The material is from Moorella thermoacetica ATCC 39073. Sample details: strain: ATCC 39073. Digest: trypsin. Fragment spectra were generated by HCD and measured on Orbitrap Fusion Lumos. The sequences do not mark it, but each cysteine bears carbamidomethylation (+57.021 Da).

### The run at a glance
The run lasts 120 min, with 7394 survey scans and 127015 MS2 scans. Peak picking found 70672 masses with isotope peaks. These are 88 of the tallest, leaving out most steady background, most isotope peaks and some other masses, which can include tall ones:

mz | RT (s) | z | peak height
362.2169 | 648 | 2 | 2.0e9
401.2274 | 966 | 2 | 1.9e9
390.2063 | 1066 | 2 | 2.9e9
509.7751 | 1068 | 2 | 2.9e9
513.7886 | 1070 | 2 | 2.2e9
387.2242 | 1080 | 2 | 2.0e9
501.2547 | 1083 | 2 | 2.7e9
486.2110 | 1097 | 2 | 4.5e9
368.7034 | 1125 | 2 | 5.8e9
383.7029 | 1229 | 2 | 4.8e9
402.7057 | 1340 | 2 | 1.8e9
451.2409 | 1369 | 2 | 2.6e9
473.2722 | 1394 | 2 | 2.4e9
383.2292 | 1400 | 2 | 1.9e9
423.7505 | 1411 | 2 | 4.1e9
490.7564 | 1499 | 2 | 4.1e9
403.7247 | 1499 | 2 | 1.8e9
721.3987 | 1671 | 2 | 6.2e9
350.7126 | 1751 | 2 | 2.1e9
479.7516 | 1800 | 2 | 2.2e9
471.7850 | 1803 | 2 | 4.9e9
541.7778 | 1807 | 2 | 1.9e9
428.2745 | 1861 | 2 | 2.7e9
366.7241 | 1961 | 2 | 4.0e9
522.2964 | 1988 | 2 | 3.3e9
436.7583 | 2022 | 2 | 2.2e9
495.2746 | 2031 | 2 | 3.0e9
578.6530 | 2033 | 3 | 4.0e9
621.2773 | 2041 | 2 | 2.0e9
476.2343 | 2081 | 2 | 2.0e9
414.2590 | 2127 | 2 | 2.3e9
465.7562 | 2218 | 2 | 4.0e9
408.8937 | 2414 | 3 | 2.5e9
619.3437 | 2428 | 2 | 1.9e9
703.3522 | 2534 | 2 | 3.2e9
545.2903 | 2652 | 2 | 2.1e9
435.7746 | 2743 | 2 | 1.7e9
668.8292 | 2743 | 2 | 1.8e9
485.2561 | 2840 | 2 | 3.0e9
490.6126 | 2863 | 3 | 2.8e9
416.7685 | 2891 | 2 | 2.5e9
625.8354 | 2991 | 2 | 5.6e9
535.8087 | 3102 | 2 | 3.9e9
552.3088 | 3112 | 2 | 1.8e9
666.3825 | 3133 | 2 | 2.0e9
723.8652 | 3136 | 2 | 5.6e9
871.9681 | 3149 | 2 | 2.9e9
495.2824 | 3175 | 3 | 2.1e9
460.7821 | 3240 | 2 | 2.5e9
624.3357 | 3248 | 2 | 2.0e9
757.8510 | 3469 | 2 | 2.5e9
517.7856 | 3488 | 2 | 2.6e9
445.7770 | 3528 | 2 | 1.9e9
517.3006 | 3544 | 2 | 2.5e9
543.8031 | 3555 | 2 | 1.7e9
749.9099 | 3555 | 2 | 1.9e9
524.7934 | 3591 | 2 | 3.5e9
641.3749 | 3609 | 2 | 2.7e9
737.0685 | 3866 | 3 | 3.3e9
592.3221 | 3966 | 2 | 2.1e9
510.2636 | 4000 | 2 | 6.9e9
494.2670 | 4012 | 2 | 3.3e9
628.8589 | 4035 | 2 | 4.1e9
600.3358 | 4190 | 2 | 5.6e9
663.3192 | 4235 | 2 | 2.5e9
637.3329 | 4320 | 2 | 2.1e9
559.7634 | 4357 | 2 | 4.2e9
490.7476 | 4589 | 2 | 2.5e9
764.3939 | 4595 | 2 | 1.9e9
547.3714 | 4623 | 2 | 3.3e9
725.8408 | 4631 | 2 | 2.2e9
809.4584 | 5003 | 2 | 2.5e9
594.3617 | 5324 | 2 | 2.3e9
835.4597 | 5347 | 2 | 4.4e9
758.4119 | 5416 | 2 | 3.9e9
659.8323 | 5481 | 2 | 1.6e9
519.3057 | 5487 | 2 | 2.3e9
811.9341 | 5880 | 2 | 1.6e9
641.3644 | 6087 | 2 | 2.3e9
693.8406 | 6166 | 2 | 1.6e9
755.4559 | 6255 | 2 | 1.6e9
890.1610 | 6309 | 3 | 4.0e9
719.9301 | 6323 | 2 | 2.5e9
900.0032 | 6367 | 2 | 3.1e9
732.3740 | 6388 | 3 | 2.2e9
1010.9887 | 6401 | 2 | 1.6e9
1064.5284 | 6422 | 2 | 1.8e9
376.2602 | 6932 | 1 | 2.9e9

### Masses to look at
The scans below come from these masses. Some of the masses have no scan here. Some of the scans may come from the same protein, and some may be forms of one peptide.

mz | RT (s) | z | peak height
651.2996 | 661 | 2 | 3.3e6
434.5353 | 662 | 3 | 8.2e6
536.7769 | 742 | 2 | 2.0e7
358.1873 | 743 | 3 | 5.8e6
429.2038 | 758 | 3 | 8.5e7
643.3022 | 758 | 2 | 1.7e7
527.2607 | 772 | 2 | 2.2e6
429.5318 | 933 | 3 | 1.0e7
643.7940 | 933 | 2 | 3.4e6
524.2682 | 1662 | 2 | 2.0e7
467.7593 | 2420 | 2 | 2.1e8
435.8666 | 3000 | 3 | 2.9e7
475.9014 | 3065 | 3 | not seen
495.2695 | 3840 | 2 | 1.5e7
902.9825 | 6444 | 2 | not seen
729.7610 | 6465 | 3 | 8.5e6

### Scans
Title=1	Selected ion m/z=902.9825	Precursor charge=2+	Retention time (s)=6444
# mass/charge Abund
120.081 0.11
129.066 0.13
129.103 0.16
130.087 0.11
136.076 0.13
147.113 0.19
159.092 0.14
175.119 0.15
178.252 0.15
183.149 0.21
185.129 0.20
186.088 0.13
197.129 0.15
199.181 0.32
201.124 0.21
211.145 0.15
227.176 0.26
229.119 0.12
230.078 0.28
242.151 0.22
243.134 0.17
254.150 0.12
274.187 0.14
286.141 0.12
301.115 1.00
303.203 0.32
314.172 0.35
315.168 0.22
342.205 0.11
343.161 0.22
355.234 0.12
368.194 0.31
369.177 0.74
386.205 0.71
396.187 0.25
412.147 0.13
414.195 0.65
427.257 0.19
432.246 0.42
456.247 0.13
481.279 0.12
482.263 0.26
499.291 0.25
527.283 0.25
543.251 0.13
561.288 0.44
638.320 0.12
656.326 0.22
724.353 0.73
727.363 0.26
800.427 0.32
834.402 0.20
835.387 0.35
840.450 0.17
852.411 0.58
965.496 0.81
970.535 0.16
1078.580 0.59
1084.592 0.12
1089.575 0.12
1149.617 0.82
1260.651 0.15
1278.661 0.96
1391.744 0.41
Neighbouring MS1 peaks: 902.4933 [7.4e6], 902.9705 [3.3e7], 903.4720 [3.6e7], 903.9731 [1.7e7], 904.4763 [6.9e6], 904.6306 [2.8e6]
Match: no reliable match

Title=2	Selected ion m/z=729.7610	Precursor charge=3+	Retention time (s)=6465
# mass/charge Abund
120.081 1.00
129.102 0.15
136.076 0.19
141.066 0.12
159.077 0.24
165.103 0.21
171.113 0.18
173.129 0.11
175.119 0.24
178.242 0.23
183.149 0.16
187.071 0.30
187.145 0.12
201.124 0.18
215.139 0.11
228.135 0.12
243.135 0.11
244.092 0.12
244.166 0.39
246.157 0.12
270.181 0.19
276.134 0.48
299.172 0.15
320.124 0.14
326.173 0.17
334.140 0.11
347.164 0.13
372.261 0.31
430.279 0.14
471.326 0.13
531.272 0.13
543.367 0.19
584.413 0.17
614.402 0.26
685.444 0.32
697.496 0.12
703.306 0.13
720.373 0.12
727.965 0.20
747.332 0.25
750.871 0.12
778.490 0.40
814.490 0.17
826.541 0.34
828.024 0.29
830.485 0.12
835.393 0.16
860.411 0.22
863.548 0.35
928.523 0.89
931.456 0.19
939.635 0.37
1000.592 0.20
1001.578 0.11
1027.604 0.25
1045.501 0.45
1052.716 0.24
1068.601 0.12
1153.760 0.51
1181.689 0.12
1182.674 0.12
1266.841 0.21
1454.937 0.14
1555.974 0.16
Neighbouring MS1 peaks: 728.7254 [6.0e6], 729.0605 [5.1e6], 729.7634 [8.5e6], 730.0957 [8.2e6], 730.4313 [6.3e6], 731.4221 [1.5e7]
Match: GEFQAVTSTLTLLELLVKPK
How sure: confident
Other candidates: none
Protein: PilT protein-like protein (Moth_0685, Q2RKN4)
Peak annotations: 120.081 is F immonium, 1153.760 is y10, 276.134 is int(FQ), 778.490 is y14++, 244.166 is y2, 939.635 is y8, 863.548 is y16++, 826.541 is y7, 372.261 is y3, 187.071 is b2, 828.024 is y15++, 159.077 is a2, 1052.716 is y9, 1266.841 is y11, 727.965 is y13++, 171.113 is int(AV), 201.124 is int(VT), 584.413 is y5, 1555.974 is y14, 299.172 is int(QAV), 129.102 is y1-H2O, 1454.937 is y13, 471.326 is y4, 697.496 is y6, 187.145 is int(TL-CO), 173.129 is int(VT-CO), 215.139 is int(TL), 334.140 is b3, 243.135 is int(LE)

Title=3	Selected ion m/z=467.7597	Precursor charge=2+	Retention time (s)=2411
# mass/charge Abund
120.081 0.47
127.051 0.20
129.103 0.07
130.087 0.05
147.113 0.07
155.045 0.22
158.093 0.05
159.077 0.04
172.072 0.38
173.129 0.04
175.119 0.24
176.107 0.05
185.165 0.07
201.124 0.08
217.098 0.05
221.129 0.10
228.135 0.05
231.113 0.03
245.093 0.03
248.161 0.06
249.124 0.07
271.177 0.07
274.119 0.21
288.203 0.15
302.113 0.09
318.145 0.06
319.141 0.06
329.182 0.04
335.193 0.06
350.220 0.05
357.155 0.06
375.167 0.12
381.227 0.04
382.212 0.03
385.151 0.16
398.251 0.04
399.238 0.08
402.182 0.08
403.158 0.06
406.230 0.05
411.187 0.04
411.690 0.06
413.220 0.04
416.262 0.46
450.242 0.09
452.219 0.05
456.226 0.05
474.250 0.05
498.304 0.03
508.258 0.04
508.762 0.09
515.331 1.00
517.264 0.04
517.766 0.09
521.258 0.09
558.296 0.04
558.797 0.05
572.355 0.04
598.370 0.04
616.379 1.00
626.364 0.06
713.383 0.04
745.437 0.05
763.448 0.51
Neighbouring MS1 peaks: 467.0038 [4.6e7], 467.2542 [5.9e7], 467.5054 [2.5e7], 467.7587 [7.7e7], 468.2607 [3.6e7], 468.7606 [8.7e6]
Match: GNFTVQIR
How sure: confident
Other candidates: none
Protein: 4Fe-4S ferredoxin, iron-sulfur binding protein (Moth_1194, Q2RJ81)
Peak annotations: 515.331 is y4, 616.379 is y5, 763.448 is y6, 120.081 is F immonium, 416.262 is y3, 172.072 is b2, 175.119 is y1, 155.045 is b2-NH3, 288.203 is y2, 221.129 is int(FT-CO), 302.113 is b3-NH3, 201.124 is int(TV), 399.238 is y3-NH3, 402.182 is b4-H2O, 271.177 is y2-NH3, 249.124 is int(FT), 403.158 is b4-NH3, 319.141 is b3, 745.437 is y6-H2O, 228.135 is int(VQ), 158.093 is y1-NH3, 398.251 is y3-H2O, 329.182 is int(TVQ), 598.370 is y5-H2O, 173.129 is int(TV-CO), 231.113 is int(FT-H2O), 498.304 is y4-NH3
Further peaks fit a co-eluting peptide: IVHGGTFPHSVLVDASTK (4+, m/z 467.00): 147.113 is y1, 248.161 is y2, 335.193 is y3, 350.220 is b3, 406.230 is y4, 521.258 is y5

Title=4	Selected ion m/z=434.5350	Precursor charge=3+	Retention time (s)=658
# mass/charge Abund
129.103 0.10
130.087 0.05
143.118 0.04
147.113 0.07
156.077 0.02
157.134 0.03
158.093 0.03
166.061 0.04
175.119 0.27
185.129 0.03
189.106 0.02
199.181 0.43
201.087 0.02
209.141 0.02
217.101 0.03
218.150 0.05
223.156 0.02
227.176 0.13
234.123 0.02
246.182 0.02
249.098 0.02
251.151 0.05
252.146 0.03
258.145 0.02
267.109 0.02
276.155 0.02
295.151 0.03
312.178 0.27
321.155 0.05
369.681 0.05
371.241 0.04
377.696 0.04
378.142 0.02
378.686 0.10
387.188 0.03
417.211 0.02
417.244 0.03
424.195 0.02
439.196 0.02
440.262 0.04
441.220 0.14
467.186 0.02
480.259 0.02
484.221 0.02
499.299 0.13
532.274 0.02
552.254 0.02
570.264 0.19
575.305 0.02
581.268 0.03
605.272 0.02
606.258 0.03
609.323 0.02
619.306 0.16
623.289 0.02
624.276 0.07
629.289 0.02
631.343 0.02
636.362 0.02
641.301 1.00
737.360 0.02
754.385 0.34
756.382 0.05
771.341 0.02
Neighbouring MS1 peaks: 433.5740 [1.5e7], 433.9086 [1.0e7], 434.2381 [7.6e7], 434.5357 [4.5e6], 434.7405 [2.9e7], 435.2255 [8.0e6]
Match: M(ox)TDTSNHPNIR
How sure: fairly confident
Other candidates: none
Protein: 4Fe-4S ferredoxin, iron-sulfur binding protein (Moth_1194, Q2RJ81)
Peak annotations: 175.119 is y1, 499.299 is y4, 158.093 is y1-NH3, 636.362 is y5

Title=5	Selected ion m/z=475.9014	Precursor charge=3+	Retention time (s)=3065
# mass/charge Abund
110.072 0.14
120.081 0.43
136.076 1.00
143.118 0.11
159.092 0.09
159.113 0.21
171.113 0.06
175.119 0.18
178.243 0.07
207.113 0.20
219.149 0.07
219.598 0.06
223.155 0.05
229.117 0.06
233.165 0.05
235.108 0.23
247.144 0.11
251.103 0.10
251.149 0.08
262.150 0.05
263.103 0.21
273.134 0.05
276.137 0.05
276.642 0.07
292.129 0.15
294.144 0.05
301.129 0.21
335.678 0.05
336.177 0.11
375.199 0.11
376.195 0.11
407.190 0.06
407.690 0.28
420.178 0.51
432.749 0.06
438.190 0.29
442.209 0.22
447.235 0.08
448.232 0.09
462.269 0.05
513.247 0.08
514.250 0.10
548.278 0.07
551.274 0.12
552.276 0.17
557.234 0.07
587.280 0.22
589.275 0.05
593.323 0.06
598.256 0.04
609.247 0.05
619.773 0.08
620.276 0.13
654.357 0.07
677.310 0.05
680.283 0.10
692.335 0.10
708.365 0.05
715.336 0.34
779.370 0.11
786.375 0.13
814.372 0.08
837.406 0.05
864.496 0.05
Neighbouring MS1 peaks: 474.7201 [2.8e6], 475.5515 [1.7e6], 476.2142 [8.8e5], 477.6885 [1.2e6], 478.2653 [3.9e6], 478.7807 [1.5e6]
Match: unknown

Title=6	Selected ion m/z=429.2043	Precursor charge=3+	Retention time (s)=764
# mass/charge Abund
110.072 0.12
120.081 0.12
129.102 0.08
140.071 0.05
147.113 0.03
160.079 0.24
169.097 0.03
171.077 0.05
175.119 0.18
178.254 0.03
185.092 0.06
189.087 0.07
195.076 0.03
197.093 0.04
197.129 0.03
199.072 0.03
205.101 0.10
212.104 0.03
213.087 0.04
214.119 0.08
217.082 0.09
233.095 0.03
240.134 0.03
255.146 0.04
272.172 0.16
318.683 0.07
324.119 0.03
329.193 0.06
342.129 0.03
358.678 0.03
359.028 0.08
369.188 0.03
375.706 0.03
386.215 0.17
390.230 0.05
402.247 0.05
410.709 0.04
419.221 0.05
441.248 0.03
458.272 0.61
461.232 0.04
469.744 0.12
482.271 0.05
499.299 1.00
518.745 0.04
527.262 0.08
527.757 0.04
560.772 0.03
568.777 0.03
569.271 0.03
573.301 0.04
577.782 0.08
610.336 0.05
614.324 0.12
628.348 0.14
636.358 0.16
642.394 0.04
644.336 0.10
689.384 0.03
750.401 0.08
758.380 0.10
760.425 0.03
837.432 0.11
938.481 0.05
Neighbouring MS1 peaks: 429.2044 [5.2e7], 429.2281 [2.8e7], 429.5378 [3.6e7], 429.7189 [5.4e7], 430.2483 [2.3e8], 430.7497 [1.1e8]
Relative to scan 4, this peptide measures about 15.99 Da lighter. Recurring here: scan 4's y1, y4 and y5.
Match: MTDTSNHPNIR
How sure: confident
Other candidates: none
Protein: 4Fe-4S ferredoxin, iron-sulfur binding protein (Moth_1194, Q2RJ81)
Peak annotations: 499.299 is y4, 175.119 is y1, 636.358 is y5, 469.744 is y8++, 110.072 is H immonium, 837.432 is y7, 205.101 is a2, 217.082 is int(TD), 527.262 is y9++, 750.401 is y6, 577.782 is y10++, 318.683 is y5++, 189.087 is int(TS), 938.481 is y8, 419.221 is y7++, 171.077 is int(TS-H2O), 482.271 is y4-NH3, 402.247 is y3, 461.232 is y8-NH3++, 518.745 is y9-NH3++, 410.709 is y7-NH3++, 233.095 is b2, 568.777 is y10-H2O++, 212.104 is int(PN), 199.072 is int(TD-H2O), 569.271 is y10-NH3++, 375.706 is y6++

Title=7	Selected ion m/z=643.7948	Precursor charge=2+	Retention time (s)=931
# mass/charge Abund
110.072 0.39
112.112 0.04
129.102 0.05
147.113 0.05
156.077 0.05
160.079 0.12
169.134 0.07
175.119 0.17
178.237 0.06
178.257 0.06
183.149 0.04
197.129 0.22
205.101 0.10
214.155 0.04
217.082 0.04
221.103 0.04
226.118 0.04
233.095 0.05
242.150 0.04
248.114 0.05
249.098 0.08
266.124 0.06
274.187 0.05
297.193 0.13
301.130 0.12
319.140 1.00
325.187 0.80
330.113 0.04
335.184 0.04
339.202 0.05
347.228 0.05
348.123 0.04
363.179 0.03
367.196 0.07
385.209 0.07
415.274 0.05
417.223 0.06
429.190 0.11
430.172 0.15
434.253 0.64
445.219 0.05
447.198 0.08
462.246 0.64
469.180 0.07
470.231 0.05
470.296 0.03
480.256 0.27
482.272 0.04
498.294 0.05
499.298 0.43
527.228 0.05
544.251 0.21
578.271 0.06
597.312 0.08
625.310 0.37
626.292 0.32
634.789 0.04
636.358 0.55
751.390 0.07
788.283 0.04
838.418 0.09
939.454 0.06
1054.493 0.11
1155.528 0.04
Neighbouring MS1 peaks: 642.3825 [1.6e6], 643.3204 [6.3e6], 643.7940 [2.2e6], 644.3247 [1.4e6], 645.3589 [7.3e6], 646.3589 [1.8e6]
Against scan 6, this peptide measures about 0.98 Da heavier. Recurring here: scan 6's b2, y1, y4 and y5. Moved by the same mass, divided by the ion's charge: scan 6's y6 to 751.390, y7 to 838.418, y8 to 939.454, y8++ to 470.231, y10++ to 578.271.
Match: MTDTSN(deam)HPNIR
How sure: confident
Other candidates: none
Protein: 4Fe-4S ferredoxin, iron-sulfur binding protein (Moth_1194, Q2RJ81)
Peak annotations: 325.187 is int(PNI), 462.246 is int(HPNI), 636.358 is y5, 499.298 is y4, 110.072 is H immonium, 175.119 is y1, 1054.493 is y9, 205.101 is a2, 838.418 is y7, 751.390 is y6, 578.271 is y10++, 939.454 is y8, 233.095 is b2, 470.231 is y8++, 1155.528 is y10, 482.272 is y4-NH3, 634.789 is precursor-H2O++, 348.123 is b3, 330.113 is b3-H2O, 788.283 is b7

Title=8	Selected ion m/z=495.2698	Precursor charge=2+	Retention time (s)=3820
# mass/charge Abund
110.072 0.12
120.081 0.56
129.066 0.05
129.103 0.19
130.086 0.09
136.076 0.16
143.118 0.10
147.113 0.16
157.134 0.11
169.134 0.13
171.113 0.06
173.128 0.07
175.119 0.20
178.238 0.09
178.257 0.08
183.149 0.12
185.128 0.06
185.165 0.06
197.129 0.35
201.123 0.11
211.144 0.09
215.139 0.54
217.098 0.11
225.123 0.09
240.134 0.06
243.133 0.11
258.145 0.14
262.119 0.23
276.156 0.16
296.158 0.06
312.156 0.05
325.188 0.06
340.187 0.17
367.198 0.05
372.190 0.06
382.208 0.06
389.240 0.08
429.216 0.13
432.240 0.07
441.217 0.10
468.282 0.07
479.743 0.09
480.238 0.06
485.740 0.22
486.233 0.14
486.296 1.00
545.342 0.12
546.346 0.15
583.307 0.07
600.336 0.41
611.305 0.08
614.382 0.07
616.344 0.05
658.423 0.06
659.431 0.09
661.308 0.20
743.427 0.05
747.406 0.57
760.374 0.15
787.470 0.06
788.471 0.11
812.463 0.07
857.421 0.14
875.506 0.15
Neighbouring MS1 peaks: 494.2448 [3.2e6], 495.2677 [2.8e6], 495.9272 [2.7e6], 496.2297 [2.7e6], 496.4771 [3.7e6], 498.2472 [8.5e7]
Match: ELFNPLEK
How sure: confident
Other candidates: none
Protein: PilT protein-like protein (Moth_0685, Q2RKN4)
Peak annotations: 486.296 is y4, 747.406 is y6, 120.081 is F immonium, 215.139 is a2, 600.336 is y5, 262.119 is int(FN), 129.103 is y1-H2O, 340.187 is int(PLE), 147.113 is y1, 276.156 is y2, 258.145 is y2-H2O, 486.233 is b4-H2O, 183.149 is int(PL-CO), 243.133 is b2, 130.086 is y1-NH3, 211.144 is int(PL), 225.123 is b2-H2O, 389.240 is y3, 468.282 is y4-H2O, 583.307 is y5-NH3, 372.190 is b3-H2O, 325.188 is int(NPL)

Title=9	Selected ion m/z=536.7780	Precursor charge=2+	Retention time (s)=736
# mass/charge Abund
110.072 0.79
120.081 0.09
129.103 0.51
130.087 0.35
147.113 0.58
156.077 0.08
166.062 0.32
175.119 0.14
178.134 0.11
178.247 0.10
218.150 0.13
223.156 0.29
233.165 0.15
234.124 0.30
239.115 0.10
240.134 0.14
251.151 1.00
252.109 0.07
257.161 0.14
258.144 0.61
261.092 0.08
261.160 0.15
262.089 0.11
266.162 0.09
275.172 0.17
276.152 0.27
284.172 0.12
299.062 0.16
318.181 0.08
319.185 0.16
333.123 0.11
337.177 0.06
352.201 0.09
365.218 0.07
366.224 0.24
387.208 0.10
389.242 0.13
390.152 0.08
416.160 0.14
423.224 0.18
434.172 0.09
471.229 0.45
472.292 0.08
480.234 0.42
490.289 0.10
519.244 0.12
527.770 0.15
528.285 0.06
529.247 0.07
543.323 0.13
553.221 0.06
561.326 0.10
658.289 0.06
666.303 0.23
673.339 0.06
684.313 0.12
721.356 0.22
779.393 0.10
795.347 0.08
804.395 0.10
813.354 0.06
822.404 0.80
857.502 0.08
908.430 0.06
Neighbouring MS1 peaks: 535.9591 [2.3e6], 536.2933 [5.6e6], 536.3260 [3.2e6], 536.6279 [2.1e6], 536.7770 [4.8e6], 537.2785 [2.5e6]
Match: LHTCATLEK
How sure: confident
Other candidates: none
Protein: 4Fe-4S ferredoxin, iron-sulfur binding protein (Moth_1194, Q2RJ81)
Peak annotations: 251.151 is b2, 822.404 is y7, 110.072 is H immonium, 258.144 is y2-H2O, 147.113 is y1, 129.103 is y1-H2O, 471.229 is y8-H2O++, 480.234 is y8++, 130.087 is y1-NH3, 223.156 is a2, 276.152 is y2, 666.303 is b6-H2O, 721.356 is y6, 527.770 is precursor-H2O++, 543.323 is y5-H2O, 389.242 is y3, 684.313 is b6, 333.123 is int(TCA), 239.115 is int(HT), 804.395 is y7-H2O, 561.326 is y5, 490.289 is y4, 779.393 is b7-H2O, 352.201 is b3, 434.172 is int(TCAT), 908.430 is b8-H2O

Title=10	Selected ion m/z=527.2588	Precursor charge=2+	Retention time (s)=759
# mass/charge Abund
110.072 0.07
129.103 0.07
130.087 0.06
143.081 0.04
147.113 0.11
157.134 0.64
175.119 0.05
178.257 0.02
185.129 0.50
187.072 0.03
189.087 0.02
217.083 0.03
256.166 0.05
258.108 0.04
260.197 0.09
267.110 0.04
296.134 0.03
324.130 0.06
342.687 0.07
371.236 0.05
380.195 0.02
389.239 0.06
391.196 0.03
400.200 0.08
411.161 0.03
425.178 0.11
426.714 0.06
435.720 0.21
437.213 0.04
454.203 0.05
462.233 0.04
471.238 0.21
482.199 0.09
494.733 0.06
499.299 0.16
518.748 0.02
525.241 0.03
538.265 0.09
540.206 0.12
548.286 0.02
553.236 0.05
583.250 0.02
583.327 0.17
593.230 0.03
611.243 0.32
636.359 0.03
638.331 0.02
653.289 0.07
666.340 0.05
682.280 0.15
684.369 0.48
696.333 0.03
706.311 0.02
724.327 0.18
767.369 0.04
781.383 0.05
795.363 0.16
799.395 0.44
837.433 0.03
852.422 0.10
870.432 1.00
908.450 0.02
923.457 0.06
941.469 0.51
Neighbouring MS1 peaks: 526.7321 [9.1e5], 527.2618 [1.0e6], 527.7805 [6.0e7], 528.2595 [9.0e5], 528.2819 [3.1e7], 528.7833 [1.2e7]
Match: DTSNHPNIR
How sure: doubtful
Other candidates: none
Protein: 4Fe-4S ferredoxin, iron-sulfur binding protein (Moth_1194, Q2RJ81), if the peptide is right
Peak annotations: 499.299 is y4, 110.072 is H immonium, 175.119 is y1, 636.359 is y5, 837.433 is y7, 217.083 is b2, 189.087 is a2, 518.748 is precursor-NH3++

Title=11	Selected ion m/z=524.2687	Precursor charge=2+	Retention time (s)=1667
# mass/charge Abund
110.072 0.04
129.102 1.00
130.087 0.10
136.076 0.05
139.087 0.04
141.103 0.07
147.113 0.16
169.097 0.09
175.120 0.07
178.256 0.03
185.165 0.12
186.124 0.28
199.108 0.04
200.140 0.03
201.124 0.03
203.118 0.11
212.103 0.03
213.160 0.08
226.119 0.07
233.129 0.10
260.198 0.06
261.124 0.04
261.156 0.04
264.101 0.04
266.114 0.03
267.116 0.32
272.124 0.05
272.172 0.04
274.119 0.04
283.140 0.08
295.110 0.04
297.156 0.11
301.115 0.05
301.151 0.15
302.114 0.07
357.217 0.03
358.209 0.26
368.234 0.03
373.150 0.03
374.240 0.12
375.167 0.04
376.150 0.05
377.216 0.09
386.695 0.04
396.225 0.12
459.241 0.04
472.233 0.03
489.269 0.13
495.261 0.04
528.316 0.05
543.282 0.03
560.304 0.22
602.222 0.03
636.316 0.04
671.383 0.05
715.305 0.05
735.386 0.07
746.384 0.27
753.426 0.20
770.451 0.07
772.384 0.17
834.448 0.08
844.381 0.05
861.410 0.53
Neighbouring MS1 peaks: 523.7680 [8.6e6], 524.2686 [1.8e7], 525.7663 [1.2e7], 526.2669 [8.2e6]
Match: GKDWADNLK with an M+1 precursor
How sure: fairly confident
Other candidates: M(ox)FPQAVPNK - doubtful
The evidence is split between these peptides.
Protein: Uncharacterized protein (Moth_0321, Q2RLN4)
Peak annotations (best match): 129.102 is y1-H2O, 861.410 is y7, 186.124 is b2, 746.384 is y6, 560.304 is y5, 147.113 is y1, 301.151 is b3, 489.269 is y4, 374.240 is y3, 130.087 is y1-NH3, 169.097 is b2-NH3, 283.140 is b3-H2O, 260.198 is y2, 844.381 is y7-NH3, 301.115 is int(ADN), 495.261 is y8++, 357.217 is y3-NH3, 373.150 is int(DWA), 543.282 is y5-NH3

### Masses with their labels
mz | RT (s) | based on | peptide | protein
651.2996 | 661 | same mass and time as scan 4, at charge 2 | M(ox)TDTSNHPNIR | 4Fe-4S ferredoxin, iron-sulfur binding protein (Q2RJ81)
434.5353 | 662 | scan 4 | M(ox)TDTSNHPNIR | 4Fe-4S ferredoxin, iron-sulfur binding protein (Q2RJ81)
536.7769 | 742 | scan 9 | LHTCATLEK | 4Fe-4S ferredoxin, iron-sulfur binding protein (Q2RJ81)
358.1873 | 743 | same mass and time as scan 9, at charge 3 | LHTCATLEK | 4Fe-4S ferredoxin, iron-sulfur binding protein (Q2RJ81)
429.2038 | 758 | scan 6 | MTDTSNHPNIR | 4Fe-4S ferredoxin, iron-sulfur binding protein (Q2RJ81)
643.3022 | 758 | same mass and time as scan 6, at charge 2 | MTDTSNHPNIR | 4Fe-4S ferredoxin, iron-sulfur binding protein (Q2RJ81)
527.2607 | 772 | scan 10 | DTSNHPNIR (only a guess) | 4Fe-4S ferredoxin, iron-sulfur binding protein (Q2RJ81), if the peptide is right
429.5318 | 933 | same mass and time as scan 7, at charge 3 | MTDTSN(deam)HPNIR | 4Fe-4S ferredoxin, iron-sulfur binding protein (Q2RJ81)
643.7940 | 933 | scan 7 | MTDTSN(deam)HPNIR | 4Fe-4S ferredoxin, iron-sulfur binding protein (Q2RJ81)
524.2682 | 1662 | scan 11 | GKDWADNLK with an M+1 precursor | Uncharacterized protein (Q2RLN4)
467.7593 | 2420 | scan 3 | GNFTVQIR | 4Fe-4S ferredoxin, iron-sulfur binding protein (Q2RJ81)
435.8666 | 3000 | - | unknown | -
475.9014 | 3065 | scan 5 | unknown | -
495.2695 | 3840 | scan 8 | ELFNPLEK | PilT protein-like protein (Q2RKN4)
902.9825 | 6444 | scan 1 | unknown | -
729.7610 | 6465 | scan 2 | GEFQAVTSTLTLLELLVKPK | PilT protein-like protein (Q2RKN4)

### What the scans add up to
- Scans 2 and 8: 2 peptides of PilT protein-like protein (Moth_0685, Q2RKN4). These scans cover residues 37-64 of its 153 residues.
- Scans 3, 4, 6, 7 and 9: 3 peptides of 4Fe-4S ferredoxin, iron-sulfur binding protein (Moth_1194, Q2RJ81). These scans cover residues 71-90 and 96-103 of its 1487 residues. Scan 10 may belong here too.